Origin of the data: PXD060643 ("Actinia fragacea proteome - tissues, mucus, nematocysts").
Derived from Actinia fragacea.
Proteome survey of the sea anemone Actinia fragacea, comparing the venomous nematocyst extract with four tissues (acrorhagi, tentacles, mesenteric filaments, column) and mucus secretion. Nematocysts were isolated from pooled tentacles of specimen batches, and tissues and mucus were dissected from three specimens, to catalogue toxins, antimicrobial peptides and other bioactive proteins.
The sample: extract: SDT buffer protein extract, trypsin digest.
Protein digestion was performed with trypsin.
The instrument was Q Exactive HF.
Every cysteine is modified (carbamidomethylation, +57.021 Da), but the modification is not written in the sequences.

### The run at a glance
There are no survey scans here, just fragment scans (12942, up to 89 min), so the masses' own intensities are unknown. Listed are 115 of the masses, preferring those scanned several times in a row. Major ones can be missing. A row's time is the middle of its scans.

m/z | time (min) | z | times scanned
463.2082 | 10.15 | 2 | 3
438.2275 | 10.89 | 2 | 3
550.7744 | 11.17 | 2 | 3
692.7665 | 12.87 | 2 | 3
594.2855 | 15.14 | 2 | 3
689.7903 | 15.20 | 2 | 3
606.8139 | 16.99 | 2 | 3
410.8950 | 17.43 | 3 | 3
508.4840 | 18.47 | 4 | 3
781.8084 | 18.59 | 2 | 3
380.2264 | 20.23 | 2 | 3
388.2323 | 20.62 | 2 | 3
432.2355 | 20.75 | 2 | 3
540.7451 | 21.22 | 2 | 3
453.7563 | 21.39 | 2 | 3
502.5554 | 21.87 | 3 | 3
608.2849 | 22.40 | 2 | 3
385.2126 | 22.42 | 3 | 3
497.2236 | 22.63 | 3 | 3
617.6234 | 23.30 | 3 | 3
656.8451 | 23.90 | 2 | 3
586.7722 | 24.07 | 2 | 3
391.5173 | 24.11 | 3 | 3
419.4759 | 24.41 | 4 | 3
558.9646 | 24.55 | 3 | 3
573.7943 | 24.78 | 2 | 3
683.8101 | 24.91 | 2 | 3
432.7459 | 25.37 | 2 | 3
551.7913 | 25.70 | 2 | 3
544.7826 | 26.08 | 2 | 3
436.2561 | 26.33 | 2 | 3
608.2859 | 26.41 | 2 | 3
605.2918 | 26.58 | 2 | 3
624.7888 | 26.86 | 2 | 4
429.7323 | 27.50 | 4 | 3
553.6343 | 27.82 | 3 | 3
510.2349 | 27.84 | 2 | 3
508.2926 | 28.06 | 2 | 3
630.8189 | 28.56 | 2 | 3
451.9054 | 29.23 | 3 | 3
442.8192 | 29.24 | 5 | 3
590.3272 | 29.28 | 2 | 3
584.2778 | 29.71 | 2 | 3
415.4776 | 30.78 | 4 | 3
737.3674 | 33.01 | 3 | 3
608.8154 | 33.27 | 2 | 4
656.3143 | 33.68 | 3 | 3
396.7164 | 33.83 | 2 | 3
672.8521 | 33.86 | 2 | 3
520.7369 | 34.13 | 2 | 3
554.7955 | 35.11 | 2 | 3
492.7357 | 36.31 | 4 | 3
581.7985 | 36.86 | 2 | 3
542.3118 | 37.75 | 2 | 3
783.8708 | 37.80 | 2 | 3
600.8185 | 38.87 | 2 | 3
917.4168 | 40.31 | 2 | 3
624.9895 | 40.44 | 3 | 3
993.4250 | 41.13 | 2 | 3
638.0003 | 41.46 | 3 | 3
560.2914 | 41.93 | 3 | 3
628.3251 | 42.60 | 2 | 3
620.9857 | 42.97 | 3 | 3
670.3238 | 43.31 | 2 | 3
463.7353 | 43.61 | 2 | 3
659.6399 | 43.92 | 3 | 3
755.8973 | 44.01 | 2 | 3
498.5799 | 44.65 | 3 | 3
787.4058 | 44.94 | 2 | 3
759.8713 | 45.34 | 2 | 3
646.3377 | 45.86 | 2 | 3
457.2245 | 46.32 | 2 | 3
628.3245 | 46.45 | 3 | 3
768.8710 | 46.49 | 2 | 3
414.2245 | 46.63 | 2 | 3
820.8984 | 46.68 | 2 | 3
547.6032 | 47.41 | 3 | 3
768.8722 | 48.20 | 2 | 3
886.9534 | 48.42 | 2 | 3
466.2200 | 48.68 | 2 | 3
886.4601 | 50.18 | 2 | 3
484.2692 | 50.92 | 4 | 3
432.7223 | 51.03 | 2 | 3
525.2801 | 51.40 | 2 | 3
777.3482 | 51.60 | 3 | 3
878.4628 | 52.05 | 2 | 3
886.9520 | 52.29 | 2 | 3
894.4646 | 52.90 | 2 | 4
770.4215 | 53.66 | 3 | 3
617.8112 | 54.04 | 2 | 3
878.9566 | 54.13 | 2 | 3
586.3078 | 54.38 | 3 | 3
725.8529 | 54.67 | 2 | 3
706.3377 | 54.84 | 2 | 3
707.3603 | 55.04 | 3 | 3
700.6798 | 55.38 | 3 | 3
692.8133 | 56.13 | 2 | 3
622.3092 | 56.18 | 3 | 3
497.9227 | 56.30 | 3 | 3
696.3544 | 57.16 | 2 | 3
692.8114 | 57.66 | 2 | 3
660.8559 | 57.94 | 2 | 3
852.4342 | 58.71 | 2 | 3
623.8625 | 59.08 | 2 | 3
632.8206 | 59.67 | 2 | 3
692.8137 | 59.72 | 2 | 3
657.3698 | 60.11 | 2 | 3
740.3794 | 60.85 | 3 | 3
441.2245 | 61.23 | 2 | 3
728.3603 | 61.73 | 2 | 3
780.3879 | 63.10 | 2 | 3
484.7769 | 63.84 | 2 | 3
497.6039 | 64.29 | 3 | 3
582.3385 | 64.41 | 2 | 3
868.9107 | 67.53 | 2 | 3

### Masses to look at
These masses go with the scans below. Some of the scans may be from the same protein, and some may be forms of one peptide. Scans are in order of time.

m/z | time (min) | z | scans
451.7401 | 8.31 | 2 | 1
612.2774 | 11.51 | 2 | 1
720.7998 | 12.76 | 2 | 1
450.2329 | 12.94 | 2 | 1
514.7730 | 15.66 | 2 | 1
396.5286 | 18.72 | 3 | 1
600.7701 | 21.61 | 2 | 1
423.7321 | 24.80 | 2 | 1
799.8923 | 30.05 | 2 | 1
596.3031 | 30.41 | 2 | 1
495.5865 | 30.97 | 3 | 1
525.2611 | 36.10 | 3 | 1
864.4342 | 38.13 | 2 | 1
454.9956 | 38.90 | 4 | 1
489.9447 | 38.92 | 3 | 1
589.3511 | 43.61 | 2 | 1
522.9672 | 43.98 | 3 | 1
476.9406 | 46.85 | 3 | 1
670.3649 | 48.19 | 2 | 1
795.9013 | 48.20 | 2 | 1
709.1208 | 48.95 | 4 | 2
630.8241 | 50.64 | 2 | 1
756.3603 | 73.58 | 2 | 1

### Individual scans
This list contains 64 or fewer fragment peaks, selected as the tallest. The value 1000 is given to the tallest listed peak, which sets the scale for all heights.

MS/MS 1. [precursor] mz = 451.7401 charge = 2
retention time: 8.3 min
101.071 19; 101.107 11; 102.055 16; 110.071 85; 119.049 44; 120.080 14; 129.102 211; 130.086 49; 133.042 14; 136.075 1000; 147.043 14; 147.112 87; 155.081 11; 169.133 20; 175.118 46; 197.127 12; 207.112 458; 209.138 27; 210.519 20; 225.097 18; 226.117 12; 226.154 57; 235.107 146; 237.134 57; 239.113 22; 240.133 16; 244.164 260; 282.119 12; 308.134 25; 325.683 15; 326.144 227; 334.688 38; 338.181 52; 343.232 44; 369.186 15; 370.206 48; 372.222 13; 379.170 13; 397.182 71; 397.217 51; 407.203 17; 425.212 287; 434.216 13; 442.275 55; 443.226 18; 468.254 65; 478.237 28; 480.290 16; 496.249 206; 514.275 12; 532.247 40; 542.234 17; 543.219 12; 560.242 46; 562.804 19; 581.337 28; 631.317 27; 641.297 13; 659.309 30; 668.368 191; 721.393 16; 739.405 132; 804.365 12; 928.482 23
Annotation:
147.112,y1 +K
244.164,y2 +P
343.232,y3 +V
480.290,y4 +H
581.337,y5 +T
668.368,y6 +S
334.688,y6^2+
739.405,y7 +A
370.206,y7^2+
235.107,b2 +YA
560.242,b5 +STH
659.309,b6 +V
129.102,y1-H2O
130.086,y1-NH3
226.154,y2-H2O
325.683,y6-H2O^2+
721.393,y7-H2O
542.234,b5-H2O
641.297,b6-H2O
207.112,a2
532.247,a5
631.317,a6
443.226,p-NH3^2+
169.133,VP-CO internal
197.127,VP internal
209.138,HV-CO internal
237.134,HV internal
239.113,TH internal
308.134,STH-H2O internal
326.144,STH internal
338.181,THV internal
397.182,ASTH internal
425.212,STHV internal
101.107,imm(K)
110.071,imm(H)
136.075,imm(Y)
Suggested sequence: YASTHVPK
Conf.: almost certain, 99%
Not ruled out: none in contention

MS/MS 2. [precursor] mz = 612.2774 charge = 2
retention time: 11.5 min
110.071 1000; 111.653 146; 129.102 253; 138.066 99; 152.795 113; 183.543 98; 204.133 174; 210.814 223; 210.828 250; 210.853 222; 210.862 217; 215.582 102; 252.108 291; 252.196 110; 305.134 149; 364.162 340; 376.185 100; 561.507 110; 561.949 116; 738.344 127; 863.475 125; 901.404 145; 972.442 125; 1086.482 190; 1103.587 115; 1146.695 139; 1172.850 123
Annotation:
204.133,y2 +GK
364.162,y3 +C
738.344,y7
901.404,y8 +Y
972.442,y9 +A
1086.482,y10 +N
252.108,b2 +HN
129.102,y1-H2O
305.134,b3-H2O
110.071,imm(H)
Suggested sequence: HNAYSSSICGK
Conf.: almost certain, 99%
Not ruled out: none in contention

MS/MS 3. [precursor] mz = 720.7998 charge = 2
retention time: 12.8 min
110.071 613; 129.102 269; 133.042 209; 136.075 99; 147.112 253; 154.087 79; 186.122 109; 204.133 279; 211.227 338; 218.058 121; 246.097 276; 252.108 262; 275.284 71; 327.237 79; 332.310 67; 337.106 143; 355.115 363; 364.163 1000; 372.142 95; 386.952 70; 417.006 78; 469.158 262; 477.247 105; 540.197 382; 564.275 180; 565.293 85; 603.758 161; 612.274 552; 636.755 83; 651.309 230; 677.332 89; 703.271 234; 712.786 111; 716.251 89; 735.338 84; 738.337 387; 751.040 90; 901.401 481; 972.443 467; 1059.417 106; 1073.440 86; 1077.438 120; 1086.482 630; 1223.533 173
Compared with scan 2, this peptide measures about 217.04 Da heavier. Recurring here: scan 2's y2, y3, y7, y8, y9 and y10. Moved by the same mass: scan 2's b2 to 469.158 (b4 here).
Annotation:
147.112,y1 +K
204.133,y2 +G
364.163,y3 +C
477.247,y4 +I
564.275,y5 +S
651.309,y6 +S
738.337,y7 +S
901.401,y8 +Y
972.443,y9 +A
1086.482,y10 +N
1223.533,y11 +H
612.274,y11^2+
218.058,b2 +GC
355.115,b3 +H
469.158,b4 +N
540.197,b5 +A
1077.438,b10
129.102,y1-H2O
186.122,y2-H2O
603.758,y11-NH3^2+
337.106,b3-H2O
1059.417,b10-H2O
252.108,HN internal
110.071,imm(H)
133.042,imm(C(cam))
136.075,imm(Y)
Suggested sequence: GCHNAYSSSICGK
Conf.: highly likely, 90%
Not ruled out: none in contention

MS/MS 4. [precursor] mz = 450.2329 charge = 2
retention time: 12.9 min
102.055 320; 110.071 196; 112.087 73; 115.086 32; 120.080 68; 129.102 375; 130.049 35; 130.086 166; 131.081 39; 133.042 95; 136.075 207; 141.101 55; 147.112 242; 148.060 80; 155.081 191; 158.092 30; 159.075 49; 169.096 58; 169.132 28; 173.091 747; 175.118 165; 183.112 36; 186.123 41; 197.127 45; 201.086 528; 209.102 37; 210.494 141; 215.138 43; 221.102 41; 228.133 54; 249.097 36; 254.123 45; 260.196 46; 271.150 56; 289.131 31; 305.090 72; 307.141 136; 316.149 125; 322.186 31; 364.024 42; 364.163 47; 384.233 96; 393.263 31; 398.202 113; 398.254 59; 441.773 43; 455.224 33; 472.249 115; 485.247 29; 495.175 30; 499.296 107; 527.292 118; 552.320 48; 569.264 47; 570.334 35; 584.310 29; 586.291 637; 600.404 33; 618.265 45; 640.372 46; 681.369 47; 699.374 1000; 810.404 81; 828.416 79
Annotation:
148.060,y1 +E
316.149,y3 +PA
472.249,y4 +R
586.291,y5 +N
699.374,y6 +I
828.416,y7 +E
201.086,b2 +AE
584.310,b5 +INR
681.369,b6 +P
130.049,y1-H2O
455.224,y4-NH3
569.264,y5-NH3
810.404,y7-H2O
173.091,a2
141.101,PA-CO internal
169.096,PA internal
228.133,IN internal
271.150,NR internal
384.233,INR internal
102.055,imm(E)
112.087,imm(R-NH3)
Suggested sequence: AEINRPAE
Conf.: almost certain, 99%
Not ruled out: none in contention

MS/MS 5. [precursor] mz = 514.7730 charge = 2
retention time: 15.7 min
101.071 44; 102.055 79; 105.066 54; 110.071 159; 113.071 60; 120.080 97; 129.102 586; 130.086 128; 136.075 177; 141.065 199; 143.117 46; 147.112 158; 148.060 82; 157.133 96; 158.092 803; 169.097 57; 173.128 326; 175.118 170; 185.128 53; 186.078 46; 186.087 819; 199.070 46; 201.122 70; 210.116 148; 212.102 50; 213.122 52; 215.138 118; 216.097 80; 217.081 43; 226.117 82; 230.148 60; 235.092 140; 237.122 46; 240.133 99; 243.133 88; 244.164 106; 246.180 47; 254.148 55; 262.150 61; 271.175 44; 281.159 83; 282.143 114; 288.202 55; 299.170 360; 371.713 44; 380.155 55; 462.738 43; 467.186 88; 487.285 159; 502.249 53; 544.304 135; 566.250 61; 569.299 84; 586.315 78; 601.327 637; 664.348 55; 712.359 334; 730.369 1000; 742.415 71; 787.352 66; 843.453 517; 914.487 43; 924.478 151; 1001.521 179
Annotation:
147.112,y1 +K
246.180,y2 +V
487.285,y5 +PGS
544.304,y6 +G
601.327,y7 +G
730.369,y8 +E
843.453,y9 +I
914.487,y10 +A
186.087,b2 +NA
299.170,b3 +I
129.102,y1-H2O
130.086,y1-NH3
712.359,y8-H2O
281.159,b3-H2O
282.143,b3-NH3
158.092,a2
271.175,a3
157.133,AI-CO internal
185.128,AI internal
212.102,GGP internal
215.138,IE-CO internal
243.133,IE internal
102.055,imm(E)
Suggested sequence: NAIEGGPGSVK
Conf.: almost certain, 99%
Not ruled out: none in contention

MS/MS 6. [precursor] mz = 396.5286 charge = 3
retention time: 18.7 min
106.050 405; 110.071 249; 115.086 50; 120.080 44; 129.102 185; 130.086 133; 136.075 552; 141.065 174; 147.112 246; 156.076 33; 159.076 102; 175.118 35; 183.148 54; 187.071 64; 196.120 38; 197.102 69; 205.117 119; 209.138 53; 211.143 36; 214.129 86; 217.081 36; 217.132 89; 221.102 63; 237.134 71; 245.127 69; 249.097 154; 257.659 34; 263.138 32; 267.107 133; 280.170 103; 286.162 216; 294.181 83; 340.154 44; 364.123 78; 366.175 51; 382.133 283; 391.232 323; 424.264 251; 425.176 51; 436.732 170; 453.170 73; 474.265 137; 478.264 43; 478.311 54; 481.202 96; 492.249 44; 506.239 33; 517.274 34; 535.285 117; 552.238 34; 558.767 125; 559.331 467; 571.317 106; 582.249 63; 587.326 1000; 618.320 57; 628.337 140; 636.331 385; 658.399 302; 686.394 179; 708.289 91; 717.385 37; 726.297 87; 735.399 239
Annotation:
147.112,y1 +K
294.181,y2 +F
391.232,y3 +P
196.120,y3^2+
478.264,y4 +S
535.285,y5 +G
636.331,y6 +T
735.399,y7 +V
436.732,y8^2+ +H
558.767,y10^2+ +DE
187.071,b2 +AD
453.170,b4 +EH
552.238,b5 +V
129.102,y1-H2O
130.086,y1-NH3
517.274,y5-H2O
618.320,y6-H2O
717.385,y7-H2O
492.249,y9-H2O^2+
159.076,a2
425.176,a4
364.123,DEH-H2O internal
366.175,EHV internal
382.133,DEH internal
481.202,DEHV internal
110.071,imm(H)
120.080,imm(F)
Suggested sequence: ADEHVTGSPFK
Conf.: almost certain, 99%
Not ruled out: none in contention

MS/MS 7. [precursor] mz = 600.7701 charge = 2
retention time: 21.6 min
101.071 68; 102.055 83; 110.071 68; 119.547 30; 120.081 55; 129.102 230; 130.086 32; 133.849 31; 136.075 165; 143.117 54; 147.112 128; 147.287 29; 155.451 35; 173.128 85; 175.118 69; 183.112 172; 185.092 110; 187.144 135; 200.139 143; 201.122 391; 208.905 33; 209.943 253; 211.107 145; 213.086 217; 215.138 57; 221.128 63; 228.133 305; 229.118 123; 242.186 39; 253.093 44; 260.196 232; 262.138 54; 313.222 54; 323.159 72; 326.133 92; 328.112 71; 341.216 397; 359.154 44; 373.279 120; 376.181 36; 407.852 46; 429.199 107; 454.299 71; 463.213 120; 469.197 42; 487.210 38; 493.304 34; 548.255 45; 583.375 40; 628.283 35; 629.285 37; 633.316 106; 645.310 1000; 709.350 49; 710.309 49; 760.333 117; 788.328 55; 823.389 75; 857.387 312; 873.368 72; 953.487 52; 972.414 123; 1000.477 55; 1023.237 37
Annotation:
175.118,y1 +R
548.255,y4 +NQM
645.310,y5 +P
323.159,y5^2+
760.333,y6 +D
857.387,y7 +P
429.199,y7^2+
972.414,y8 +D
229.118,b2 +EV
628.283,y5-NH3
211.107,b2-H2O
326.133,b3-H2O
102.055,a1
201.122,a2
328.112,DPD internal
101.071,imm(Q)
Suggested sequence: EVDPDPNQMR
Conf.: almost certain, 99%
Not ruled out: none in contention

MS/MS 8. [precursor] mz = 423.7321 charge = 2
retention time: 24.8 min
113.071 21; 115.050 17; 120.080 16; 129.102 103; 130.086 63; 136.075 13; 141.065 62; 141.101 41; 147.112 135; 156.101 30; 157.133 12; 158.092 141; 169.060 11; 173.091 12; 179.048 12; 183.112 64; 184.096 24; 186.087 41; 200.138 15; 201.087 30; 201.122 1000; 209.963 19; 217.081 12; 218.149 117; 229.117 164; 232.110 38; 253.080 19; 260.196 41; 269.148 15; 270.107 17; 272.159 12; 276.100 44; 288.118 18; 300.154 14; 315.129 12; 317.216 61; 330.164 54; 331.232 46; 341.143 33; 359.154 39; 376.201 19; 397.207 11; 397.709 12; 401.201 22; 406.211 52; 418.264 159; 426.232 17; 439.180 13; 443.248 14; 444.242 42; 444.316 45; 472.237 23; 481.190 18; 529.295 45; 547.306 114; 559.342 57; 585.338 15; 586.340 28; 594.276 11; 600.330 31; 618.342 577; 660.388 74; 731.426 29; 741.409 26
Annotation:
147.112,y1 +K
260.196,y2 +L
317.216,y3 +G
418.264,y4 +T
547.306,y5 +E
618.342,y6 +A
731.426,y7 +L
229.117,b2 +DL
300.154,b3 +A
129.102,y1-H2O
130.086,y1-NH3
529.295,y5-H2O
600.330,y6-H2O
201.122,a2
272.159,a3
173.091,AE-CO internal
201.087,AE internal
270.107,ETG-H2O internal
288.118,ETG internal
359.154,AETG internal
401.201,ETGL internal
Suggested sequence: DLAETGLK
Conf.: almost certain, 99%
Not ruled out: none in contention

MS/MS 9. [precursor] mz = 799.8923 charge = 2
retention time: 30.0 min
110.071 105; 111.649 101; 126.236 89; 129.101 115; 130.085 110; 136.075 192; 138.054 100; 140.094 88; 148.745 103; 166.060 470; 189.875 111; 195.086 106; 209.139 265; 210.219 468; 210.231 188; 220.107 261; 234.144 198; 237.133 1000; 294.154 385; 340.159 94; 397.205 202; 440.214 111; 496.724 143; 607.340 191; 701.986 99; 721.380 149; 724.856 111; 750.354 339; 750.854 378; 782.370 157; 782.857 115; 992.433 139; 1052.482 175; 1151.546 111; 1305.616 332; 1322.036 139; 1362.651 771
Annotation:
234.144,y2 +SK
397.205,y3 +Y
607.340,y5 +PL
721.380,y6 +N
1052.482,y9 +DTD
1151.546,y10 +V
1305.616,y12 +PG
1362.651,y13 +G
750.354,y14^2+ +H
237.133,b2 +VH
294.154,b3 +G
992.433,b10
496.724,b10^2+
129.101,y1-H2O
130.085,y1-NH3
209.139,a2
195.086,HG internal
440.214,DNPL internal
110.071,imm(H)
136.075,imm(Y)
750.854,y14^2+ isotope
Suggested sequence: VHGPGVDTDNPLYSK
Conf.: almost certain, 99%
Not ruled out: none in contention

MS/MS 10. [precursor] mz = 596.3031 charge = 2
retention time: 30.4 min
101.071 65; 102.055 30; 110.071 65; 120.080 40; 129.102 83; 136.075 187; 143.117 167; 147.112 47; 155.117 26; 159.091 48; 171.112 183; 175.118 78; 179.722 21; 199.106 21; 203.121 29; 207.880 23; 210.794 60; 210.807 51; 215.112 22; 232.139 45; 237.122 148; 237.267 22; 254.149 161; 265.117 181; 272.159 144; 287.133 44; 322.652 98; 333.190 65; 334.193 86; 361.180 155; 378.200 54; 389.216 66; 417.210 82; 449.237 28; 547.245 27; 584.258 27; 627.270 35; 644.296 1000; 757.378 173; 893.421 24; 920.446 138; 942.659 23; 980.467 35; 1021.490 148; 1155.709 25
Annotation:
175.118,y1 +R
232.139,y2 +G
361.180,y3 +E
547.245,y5 +AD
644.296,y6 +P
322.652,y6^2+
757.378,y7 +L
920.446,y8 +Y
1021.490,y9 +T
171.112,b2 +AV
272.159,b3 +T
215.112,y2-NH3
627.270,y6-NH3
254.149,b3-H2O
417.210,b4-H2O
143.117,a2
237.122,TY-CO internal
265.117,TY internal
378.200,TYL internal
102.055,imm(E)
136.075,imm(Y)
Suggested sequence: AVTYLPADEGR
Conf.: almost certain, 99%
Not ruled out: none in contention

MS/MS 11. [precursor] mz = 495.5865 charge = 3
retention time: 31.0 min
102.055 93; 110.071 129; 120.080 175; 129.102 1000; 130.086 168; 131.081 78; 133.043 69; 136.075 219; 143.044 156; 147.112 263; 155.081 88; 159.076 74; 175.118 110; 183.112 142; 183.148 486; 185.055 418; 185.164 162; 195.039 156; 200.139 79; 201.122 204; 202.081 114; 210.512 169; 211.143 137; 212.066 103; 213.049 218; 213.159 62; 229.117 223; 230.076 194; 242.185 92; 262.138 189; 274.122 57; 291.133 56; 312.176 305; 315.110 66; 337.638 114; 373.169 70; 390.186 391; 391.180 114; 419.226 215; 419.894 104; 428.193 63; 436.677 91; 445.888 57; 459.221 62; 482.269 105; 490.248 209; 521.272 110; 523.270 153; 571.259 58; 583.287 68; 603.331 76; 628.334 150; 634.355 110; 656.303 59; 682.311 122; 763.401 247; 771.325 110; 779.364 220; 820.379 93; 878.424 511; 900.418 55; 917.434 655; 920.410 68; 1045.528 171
Annotation:
147.112,y1 +K
262.138,y2 +D
391.180,y3 +E
490.248,y4 +V
603.331,y5 +L
820.379,y7 +GC
917.434,y8 +P
459.221,y8^2+
1045.528,y9 +K
523.270,y9^2+
628.334,y11^2+ +PI
419.226,y11^3+
230.076,b2 +DN
129.102,y1-H2O
130.086,y1-NH3
373.169,y3-H2O
212.066,b2-H2O
213.049,b2-NH3
202.081,a2
315.110,PGC internal
428.193,PGCL internal
656.303,PGCLVE internal
102.055,imm(E)
133.043,imm(C(cam))
Suggested sequence: DNPIKPGCLVEDK
Conf.: almost certain, 99%
Not ruled out: none in contention

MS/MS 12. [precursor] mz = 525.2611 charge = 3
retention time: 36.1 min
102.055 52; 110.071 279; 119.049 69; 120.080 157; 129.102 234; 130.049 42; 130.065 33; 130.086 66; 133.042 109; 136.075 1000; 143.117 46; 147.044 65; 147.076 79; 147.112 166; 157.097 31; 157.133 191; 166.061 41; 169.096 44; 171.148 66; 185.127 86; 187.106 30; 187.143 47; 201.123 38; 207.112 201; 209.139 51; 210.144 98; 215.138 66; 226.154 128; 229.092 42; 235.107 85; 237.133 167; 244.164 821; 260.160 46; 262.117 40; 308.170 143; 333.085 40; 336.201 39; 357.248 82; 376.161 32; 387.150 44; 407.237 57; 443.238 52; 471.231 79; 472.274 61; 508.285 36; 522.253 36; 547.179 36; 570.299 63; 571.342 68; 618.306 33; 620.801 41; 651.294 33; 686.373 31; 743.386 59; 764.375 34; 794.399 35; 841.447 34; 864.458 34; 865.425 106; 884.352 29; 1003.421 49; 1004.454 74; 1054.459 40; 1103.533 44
Annotation:
147.112,y1 +K
244.164,y2 +P
357.248,y3 +I
472.274,y4 +D
571.342,y5 +V
686.373,y6 +D
743.386,y7 +G
1004.454,y9 +TC
1103.533,y10 +V
620.801,y11^2+ +H
235.107,b2 +YA
471.231,b4 +VH
570.299,b5 +V
1003.421,b9
129.102,y1-H2O
130.086,y1-NH3
226.154,y2-H2O
207.112,a2
443.238,a4
201.123,VT internal
209.139,VH-CO internal
237.133,VH internal
308.170,AVH internal
333.085,CGD internal
336.201,VHV internal
387.150,GDVD internal
407.237,AVHV internal
110.071,imm(H)
133.042,imm(C(cam))
136.075,imm(Y)
Suggested sequence: YAVHVTCGDVDIPK
Conf.: almost certain, 99%
Not ruled out: none in contention

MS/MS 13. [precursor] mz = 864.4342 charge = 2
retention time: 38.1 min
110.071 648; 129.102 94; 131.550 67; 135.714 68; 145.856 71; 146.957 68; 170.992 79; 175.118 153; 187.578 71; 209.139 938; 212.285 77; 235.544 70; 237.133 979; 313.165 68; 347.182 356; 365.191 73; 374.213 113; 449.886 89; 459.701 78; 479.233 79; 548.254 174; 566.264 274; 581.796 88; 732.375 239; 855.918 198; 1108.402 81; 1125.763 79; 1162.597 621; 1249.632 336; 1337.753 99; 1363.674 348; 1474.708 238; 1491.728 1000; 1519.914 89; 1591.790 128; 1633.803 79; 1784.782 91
Annotation:
175.118,y1 +R
374.213,y3 +AQ
732.375,y6 +MVQ
1162.597,y10
581.796,y10^2+
1249.632,y11 +S
1363.674,y12 +N
1491.728,y13 +Q
237.133,b2 +HV
365.191,b3 +Q
479.233,b4 +N
566.264,b5 +S
1474.708,y13-NH3
347.182,b3-H2O
548.254,b5-H2O
209.139,a2
855.918,p-NH3^2+
110.071,imm(H)
Suggested sequence: HVQNSPFSVMVQAQR
Conf.: almost certain, 99%
Not ruled out: none in contention

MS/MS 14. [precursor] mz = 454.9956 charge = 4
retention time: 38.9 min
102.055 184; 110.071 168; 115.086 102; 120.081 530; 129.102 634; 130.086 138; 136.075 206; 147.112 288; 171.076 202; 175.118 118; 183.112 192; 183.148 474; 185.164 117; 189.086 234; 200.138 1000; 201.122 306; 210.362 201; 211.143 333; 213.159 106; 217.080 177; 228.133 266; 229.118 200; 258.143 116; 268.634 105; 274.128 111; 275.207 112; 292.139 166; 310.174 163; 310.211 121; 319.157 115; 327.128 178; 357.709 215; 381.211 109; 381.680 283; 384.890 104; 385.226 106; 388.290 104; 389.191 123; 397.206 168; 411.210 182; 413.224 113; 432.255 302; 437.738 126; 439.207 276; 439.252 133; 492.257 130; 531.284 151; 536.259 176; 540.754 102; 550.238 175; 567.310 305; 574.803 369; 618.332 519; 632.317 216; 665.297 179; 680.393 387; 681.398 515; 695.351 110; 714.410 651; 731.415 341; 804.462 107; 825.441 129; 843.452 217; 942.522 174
Annotation:
147.112,y1 +K
275.207,y2 +K
388.290,y3 +L
714.410,y6 +PND
357.709,y6^2+
843.452,y7 +E
942.522,y8 +V
384.890,y10^3+ +PL
292.139,b3 +GPH
439.207,b4 +F
536.259,b5 +P
268.634,b5^2+
665.297,b6 +E
381.680,b7^2+ +P
129.102,y1-H2O
130.086,y1-NH3
825.441,y7-H2O
413.224,y7-H2O^2+
274.128,b3-H2O
411.210,a4
310.211,PLV internal
327.128,PND internal
439.252,EPLV internal
102.055,imm(E)
110.071,imm(H)
120.081,imm(F)
385.226,y10^3+ isotope
Suggested sequence: GPHFPEPLVEPNDLKK
Conf.: almost certain, 99%
Not ruled out: none in contention

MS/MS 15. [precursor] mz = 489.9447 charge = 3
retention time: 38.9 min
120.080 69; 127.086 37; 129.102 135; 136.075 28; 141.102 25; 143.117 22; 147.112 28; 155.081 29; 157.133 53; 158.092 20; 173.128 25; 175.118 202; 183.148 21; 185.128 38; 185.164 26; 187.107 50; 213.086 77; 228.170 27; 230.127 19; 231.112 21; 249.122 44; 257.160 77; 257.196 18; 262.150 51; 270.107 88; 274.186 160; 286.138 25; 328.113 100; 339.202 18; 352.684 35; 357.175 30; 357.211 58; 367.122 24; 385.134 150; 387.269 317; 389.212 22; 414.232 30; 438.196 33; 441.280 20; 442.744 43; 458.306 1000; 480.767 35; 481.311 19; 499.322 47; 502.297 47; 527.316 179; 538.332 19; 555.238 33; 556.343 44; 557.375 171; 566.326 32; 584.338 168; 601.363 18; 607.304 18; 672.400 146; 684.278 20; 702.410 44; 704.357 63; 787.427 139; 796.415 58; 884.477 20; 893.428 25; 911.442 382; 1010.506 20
Annotation:
175.118,y1 +R
274.186,y2 +V
387.269,y3 +I
458.306,y4 +A
557.375,y5 +V
672.400,y6 +D
787.427,y7 +D
884.477,y8 +P
442.744,y8^2+
228.170,b2 +KV
357.211,b3 +E
414.232,b4 +G
527.316,b5 +L
584.338,b6 +G
796.415,b8 +PD
911.442,b9 +D
1010.506,b10 +V
158.092,y1-NH3
257.160,y2-NH3
441.280,y4-NH3
339.202,b3-H2O
566.326,b6-H2O
893.428,b9-H2O
499.322,a5
556.343,a6
127.086,GP-CO internal
155.081,GP internal
157.133,AI-CO internal
185.128,AI internal
213.086,PD internal
270.107,GPD internal
286.138,VEG internal
328.113,PDD internal
357.175,EGLG internal
385.134,GPDD internal
Suggested sequence: KVEGLGPDDVAIVR
Conf.: almost certain, 99%
Not ruled out: none in contention

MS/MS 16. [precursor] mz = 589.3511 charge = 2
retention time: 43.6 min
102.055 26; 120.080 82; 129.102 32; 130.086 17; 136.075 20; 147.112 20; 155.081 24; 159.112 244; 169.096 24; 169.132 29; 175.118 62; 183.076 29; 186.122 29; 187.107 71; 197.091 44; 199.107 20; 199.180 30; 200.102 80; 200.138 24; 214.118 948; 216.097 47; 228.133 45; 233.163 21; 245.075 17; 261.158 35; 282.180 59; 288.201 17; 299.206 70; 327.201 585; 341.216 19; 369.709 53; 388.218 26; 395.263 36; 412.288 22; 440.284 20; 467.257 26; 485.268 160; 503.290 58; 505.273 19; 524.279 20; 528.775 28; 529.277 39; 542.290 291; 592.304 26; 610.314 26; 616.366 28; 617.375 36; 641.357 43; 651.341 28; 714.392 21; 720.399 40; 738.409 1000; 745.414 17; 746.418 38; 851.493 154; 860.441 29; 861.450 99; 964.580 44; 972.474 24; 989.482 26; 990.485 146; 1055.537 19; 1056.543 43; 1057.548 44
Annotation:
147.112,y1 +K
388.218,y4 +PGS
485.268,y5 +P
542.290,y6 +G
641.357,y7 +V
738.409,y8 +P
369.709,y8^2+
851.493,y9 +I
964.580,y10 +I
214.118,b2 +VN
327.201,b3 +I
440.284,b4 +I
129.102,y1-H2O
130.086,y1-NH3
467.257,y5-H2O
524.279,y6-H2O
720.399,y8-H2O
197.091,b2-NH3
186.122,a2
299.206,a3
412.288,a4
155.081,GP internal
200.138,NI-CO internal
228.133,NI internal
341.216,NII internal
505.273,PVGPPG internal
Suggested sequence: VNIIPVGPPGSK
Conf.: almost certain, 99%
Not ruled out: none in contention

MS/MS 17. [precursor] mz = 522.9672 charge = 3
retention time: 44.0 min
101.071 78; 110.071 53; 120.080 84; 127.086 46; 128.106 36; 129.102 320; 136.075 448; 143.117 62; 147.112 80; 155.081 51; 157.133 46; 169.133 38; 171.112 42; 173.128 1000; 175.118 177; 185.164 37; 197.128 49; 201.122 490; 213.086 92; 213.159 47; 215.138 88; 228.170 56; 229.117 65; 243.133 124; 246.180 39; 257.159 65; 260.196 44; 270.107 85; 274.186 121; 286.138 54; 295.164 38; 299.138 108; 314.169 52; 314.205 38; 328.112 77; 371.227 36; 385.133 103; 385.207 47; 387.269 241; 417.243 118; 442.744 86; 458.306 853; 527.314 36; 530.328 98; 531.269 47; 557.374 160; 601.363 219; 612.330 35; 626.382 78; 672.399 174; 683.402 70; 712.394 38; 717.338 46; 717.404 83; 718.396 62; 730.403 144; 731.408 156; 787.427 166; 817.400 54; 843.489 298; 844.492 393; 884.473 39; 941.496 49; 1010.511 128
Against scan 15, the neutral mass is about 99.07 Da heavier. The peaks in common include scan 15's y2, y3, y4, y5, y6, y7, y8 and y8^2+. Moved by the same mass: that scan's b5 to 626.382 (b6 here), b6 to 683.402 (b7 here), b9 to 1010.511 (b10 here).
Annotation:
175.118,y1 +R
274.186,y2 +V
387.269,y3 +I
458.306,y4 +A
557.374,y5 +V
672.399,y6 +D
787.427,y7 +D
884.473,y8 +P
442.744,y8^2+
941.496,y9 +G
228.170,b2 +VK
626.382,b6
683.402,b7 +G
1010.511,b10 +PDD
257.159,y2-NH3
270.107,GPD internal
286.138,VEG internal
328.112,PDD internal
385.133,GPDD internal
Suggested sequence: VKVEGLGPDDVAIVR
Conf.: almost certain, 99%
Not ruled out: none in contention

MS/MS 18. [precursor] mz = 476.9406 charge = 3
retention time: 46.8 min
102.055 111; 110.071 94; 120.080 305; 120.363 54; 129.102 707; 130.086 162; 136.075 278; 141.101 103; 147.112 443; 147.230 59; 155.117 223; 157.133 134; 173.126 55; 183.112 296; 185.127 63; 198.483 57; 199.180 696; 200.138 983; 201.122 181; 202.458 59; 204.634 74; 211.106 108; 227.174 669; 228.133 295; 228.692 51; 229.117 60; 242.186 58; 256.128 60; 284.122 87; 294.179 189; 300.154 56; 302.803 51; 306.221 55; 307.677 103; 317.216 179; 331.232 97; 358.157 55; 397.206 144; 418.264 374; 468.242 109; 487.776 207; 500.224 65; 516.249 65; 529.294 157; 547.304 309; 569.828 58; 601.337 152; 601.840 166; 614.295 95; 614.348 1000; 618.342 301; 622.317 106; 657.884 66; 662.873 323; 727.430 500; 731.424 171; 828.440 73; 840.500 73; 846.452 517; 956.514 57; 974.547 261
Against scan 8, this peptide measures about 582.35 Da heavier. Shared peaks include scan 8's y1, y3, y4, y5, y6 and y7.
Annotation:
147.112,y1 +K
317.216,y3 +GL
418.264,y4 +T
547.304,y5 +E
618.342,y6 +A
731.424,y7 +L
846.452,y8 +D
974.547,y9 +K
487.776,y9^2+
601.337,y11^2+ +NI
657.884,y12^2+ +L
228.133,b2 +NL
129.102,y1-H2O
130.086,y1-NH3
242.186,y2-H2O
201.122,y4-NH3^2+
529.294,y5-H2O
828.440,y8-H2O
211.106,b2-NH3
200.138,a2
300.154,DLA internal
102.055,imm(E)
601.840,y11^2+ isotope
Suggested sequence: NLNIKDLAETGLK
Conf.: almost certain, 99%
Not ruled out: none in contention

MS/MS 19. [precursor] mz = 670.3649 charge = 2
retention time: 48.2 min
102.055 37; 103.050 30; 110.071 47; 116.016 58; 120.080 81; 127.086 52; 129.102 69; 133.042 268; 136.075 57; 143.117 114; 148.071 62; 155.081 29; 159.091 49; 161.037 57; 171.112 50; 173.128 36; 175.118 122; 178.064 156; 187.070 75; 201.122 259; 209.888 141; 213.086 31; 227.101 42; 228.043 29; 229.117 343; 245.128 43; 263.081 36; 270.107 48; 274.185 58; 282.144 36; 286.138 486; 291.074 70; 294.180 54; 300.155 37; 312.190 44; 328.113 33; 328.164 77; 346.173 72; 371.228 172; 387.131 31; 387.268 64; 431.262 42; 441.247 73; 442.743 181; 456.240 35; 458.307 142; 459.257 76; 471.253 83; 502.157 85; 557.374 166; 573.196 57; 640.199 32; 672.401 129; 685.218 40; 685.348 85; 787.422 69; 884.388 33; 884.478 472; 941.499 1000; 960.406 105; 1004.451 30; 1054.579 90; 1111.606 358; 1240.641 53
Against scan 15, the neutral mass is about 128.10 Da lighter. Shared peaks include that scan's y2, y3, y4, y5, y6, y7, y8 and y8^2+. Shifted by that mass: that scan's b3 to 229.117 (b2 here), b4 to 286.138 (b3 here), b6 to 456.240 (b5 here).
Annotation:
175.118,y1 +R
274.185,y2 +V
387.268,y3 +I
458.307,y4 +A
557.374,y5 +V
672.401,y6 +D
787.422,y7 +D
884.478,y8 +P
442.743,y8^2+
941.499,y9 +G
471.253,y9^2+
1054.579,y10 +L
1111.606,y11 +G
1240.641,y12 +E
229.117,b2 +VE
286.138,b3 +G
456.240,b5 +LG
201.122,a2
127.086,GP-CO internal
143.117,GL-CO internal
155.081,GP internal
171.112,GL internal
187.070,EG internal
213.086,PD internal
270.107,GPD internal
282.144,EGL-H2O internal
300.155,EGL internal
328.113,PDD internal
102.055,imm(E)
Suggested sequence: VEGLGPDDVAIVR
Conf.: almost certain, 99%
Not ruled out: none in contention

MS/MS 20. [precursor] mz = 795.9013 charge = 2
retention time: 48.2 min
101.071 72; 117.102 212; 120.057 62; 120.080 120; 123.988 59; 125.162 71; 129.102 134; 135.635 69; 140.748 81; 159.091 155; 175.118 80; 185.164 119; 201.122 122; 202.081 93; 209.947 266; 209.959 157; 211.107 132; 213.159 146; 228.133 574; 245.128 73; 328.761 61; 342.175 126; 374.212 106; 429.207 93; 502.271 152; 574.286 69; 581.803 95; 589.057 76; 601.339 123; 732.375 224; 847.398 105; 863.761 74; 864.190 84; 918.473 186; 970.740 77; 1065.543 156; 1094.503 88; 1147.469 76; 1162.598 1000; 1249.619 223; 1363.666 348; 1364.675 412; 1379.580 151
Against scan 13, the neutral mass is about 137.07 Da lighter. Shared peaks include that scan's y1, y3, y6, y10, y10^2+, y11 and y12. Moved by the same mass: that scan's b4 to 342.175 (b3 here), b5 to 429.207 (b4 here).
Annotation:
175.118,y1 +R
374.212,y3 +AQ
502.271,y4 +Q
601.339,y5 +V
732.375,y6 +M
918.473,y8 +SV
1065.543,y9 +F
1162.598,y10 +P
581.803,y10^2+
1249.619,y11 +S
1363.666,y12 +N
228.133,b2 +VQ
342.175,b3 +N
429.207,b4 +S
211.107,b2-NH3
202.081,NS internal
245.128,PF internal
101.071,imm(Q)
120.080,imm(F)
1364.675,y12 isotope
Suggested sequence: VQNSPFSVMVQAQR
Conf.: highly likely, 90%
Not ruled out: none in contention

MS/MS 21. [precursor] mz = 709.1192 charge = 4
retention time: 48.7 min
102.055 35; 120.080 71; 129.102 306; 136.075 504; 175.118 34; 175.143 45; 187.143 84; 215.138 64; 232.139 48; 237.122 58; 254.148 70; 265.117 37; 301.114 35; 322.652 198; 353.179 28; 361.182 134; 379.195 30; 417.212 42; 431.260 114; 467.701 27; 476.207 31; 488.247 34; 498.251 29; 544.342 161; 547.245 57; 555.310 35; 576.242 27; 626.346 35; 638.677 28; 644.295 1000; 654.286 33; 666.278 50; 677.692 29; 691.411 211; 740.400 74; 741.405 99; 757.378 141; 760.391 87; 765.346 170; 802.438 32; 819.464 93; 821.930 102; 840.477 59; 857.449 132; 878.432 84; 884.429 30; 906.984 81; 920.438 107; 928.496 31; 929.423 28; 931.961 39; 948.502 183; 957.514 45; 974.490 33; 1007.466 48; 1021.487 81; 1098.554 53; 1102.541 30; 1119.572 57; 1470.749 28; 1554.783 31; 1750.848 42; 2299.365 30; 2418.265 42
Compared with scan 10, this peptide measures about 1641.86 Da heavier. Recurring here: scan 10's y2, y3, y5, y6, y6^2+, y7, y8 and y9.
Annotation:
175.118,y1 +R
232.139,y2 +G
361.182,y3 +E
476.207,y4 +D
547.245,y5 +A
644.295,y6 +P
322.652,y6^2+
757.378,y7 +L
379.195,y7^2+
920.438,y8 +Y
1021.487,y9 +T
760.391,y21^3+
215.138,b2 +TI
555.310,b5 +KPD
741.405,b7 +SV
840.477,b8 +V
1098.554,b10 +EE
740.400,b14^2+
821.930,b15^2+ +Y
857.449,b16^2+ +A
906.984,b17^2+ +V
957.514,b18^2+ +T
638.677,b18^3+
265.117,y5-H2O^2+
1102.541,y10-H2O
948.502,b18-H2O^2+
187.143,a2
254.148,PGV internal
417.212,PGVY internal
488.247,PGVYA internal
498.251,PDSVV internal
102.055,imm(E)
136.075,imm(Y)
Suggested sequence: TIKPDSVVEEKPGVYAVTYLPADEGR
Conf.: almost certain, 99%
Not ruled out: none in contention

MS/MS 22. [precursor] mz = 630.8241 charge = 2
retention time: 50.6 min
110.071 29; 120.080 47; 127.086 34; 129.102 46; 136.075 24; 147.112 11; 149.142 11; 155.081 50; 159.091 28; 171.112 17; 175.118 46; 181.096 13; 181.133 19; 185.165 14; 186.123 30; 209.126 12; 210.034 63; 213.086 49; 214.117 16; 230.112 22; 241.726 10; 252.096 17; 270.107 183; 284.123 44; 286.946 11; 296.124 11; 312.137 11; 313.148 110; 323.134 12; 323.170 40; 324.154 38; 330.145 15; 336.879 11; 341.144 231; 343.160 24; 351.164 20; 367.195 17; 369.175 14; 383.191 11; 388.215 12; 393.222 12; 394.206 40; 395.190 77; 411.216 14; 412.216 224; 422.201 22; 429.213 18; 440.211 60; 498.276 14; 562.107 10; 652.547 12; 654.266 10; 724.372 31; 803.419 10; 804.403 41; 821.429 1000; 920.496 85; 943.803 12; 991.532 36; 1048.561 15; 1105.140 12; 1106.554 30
Annotation:
175.118,y1 +R
393.222,y3 +FA
724.372,y6 +MTV
821.429,y7 +P
411.216,y7^2+
920.496,y8 +V
991.532,y9 +A
1106.554,y10 +D
155.081,b2 +GP
270.107,b3 +D
341.144,b4 +A
440.211,b5 +V
803.419,y7-H2O
804.403,y7-NH3
252.096,b3-H2O
323.134,b4-H2O
422.201,b5-H2O
127.086,a2
313.148,a4
412.216,a5
171.112,AV internal
213.086,PD internal
284.123,PDA internal
312.137,PMT-H2O internal
330.145,PMT internal
383.191,PDAV internal
429.213,VPMT internal
120.080,imm(F)
Suggested sequence: GPDAVPMTVFAR
Conf.: almost certain, 99%
Not ruled out: none in contention

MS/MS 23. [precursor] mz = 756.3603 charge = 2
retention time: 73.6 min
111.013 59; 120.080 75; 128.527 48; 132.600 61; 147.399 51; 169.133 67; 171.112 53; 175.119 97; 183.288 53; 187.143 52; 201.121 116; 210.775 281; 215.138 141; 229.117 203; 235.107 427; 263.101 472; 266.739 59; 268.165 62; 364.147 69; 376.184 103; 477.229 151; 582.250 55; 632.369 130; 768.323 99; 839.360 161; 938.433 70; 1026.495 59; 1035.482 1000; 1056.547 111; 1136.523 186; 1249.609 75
Annotation:
175.119,y1 +R
582.250,y4 +YED
768.323,y5 +W
839.360,y6 +A
938.433,y7 +V
1035.482,y8 +P
1136.523,y9 +T
1249.609,y10 +L
263.101,b2 +DF
376.184,b3 +L
477.229,b4 +T
235.107,a2
171.112,VA internal
187.143,LT-CO internal
215.138,LT internal
268.165,PVA internal
120.080,imm(F)
Suggested sequence: DFLTPVAWYEDR
Conf.: almost certain, 99%
Not ruled out: none in contention

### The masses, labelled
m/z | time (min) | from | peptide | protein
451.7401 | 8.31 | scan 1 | YASTHVPK | Filamin-A-like (A0A6P8IWE9)
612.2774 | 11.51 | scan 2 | HNAYSSSICGK | U-actitoxin-Avd8d-like (A0A6P8H612)
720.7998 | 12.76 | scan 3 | GCHNAYSSSICGK | U-actitoxin-Avd8d-like (A0A6P8H612)
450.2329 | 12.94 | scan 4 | AEINRPAE | Filamin-A-like (A0A6P8IWE9)
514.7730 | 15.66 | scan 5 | NAIEGGPGSVK | Filamin-A-like (A0A6P8IWE9)
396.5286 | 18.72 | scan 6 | ADEHVTGSPFK | Filamin-A-like (A0A6P8IWE9)
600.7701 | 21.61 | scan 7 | EVDPDPNQMR | Homogentisate 1,2-dioxygenase (A0A6P8IQS8)
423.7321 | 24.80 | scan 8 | DLAETGLK | Filamin-A-like (A0A6P8IWE9)
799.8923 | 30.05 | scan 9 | VHGPGVDTDNPLYSK | Filamin-A-like (A0A6P8IWE9)
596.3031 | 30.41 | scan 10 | AVTYLPADEGR | Filamin-A-like (A0A6P8IWE9)
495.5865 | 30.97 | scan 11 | DNPIKPGCLVEDK | Uncharacterized protein LOC116308815 (A0A6P8J613)
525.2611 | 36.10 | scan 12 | YAVHVTCGDVDIPK | Filamin-A-like (A0A6P8IWE9)
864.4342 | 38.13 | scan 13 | HVQNSPFSVMVQAQR | Filamin-A-like (A0A6P8IWE9)
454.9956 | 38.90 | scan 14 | GPHFPEPLVEPNDLKK | Uroporphyrinogen decarboxylase (A0A6P8HPR4)
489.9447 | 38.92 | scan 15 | KVEGLGPDDVAIVR | Filamin-A-like (A0A6P8IWE9)
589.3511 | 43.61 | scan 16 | VNIIPVGPPGSK | Uncharacterized protein LOC116308815 (A0A6P8J613)
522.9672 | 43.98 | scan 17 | VKVEGLGPDDVAIVR | Filamin-A-like (A0A6P8IWE9)
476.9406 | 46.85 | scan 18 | NLNIKDLAETGLK | Filamin-A-like (A0A6P8IWE9)
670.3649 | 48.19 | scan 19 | VEGLGPDDVAIVR | Filamin-A-like (A0A6P8IWE9)
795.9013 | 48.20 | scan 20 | VQNSPFSVMVQAQR | Filamin-A-like (A0A6P8IWE9)
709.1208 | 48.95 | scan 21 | TIKPDSVVEEKPGVYAVTYLPADEGR | Filamin-A-like (A0A6P8IWE9)
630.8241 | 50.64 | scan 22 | GPDAVPMTVFAR | Uroporphyrinogen decarboxylase (A0A6P8HPR4)
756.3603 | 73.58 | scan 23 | DFLTPVAWYEDR | Homogentisate 1,2-dioxygenase (A0A6P8IQS8)

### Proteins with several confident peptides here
- Scans 1, 4, 5, 6, 8, 9, 10, 12, 13, 15, 17, 18, 19, 20 and 21: 15 peptides of Filamin-A-like (LOC116305872, A0A6P8IWE9, Actinia tenebrosa). These scans cover residues 627-640, 1146-1153, 1231-1245, 1273-1298, 1305-1312, 1424-1438, 1610-1620, 1785-1799, 2409-2419 and 2639-2651 of its 2923 residues.
- Scans 2 and 3: 2 peptides of U-actitoxin-Avd8d-like (LOC116289063, A0A6P8H612, Actinia tenebrosa). These scans cover residues 40-52 of its 82 residues.
- Scans 7 and 23: 2 peptides of Homogentisate 1,2-dioxygenase (LOC116303950, A0A6P8IQS8, Actinia tenebrosa). These scans cover residues 85-94 and 223-234 of its 435 residues.
- Scans 11 and 16: 2 peptides of Uncharacterized protein LOC116308815 (LOC116308815, A0A6P8J613, Actinia tenebrosa). These scans cover residues 24-36 and 85-96 of its 115 residues.
- Scans 14 and 22: 2 peptides of Uroporphyrinogen decarboxylase (LOC116294833, A0A6P8HPR4, Actinia tenebrosa). These scans cover residues 106-121 and 250-261 of its 319 residues.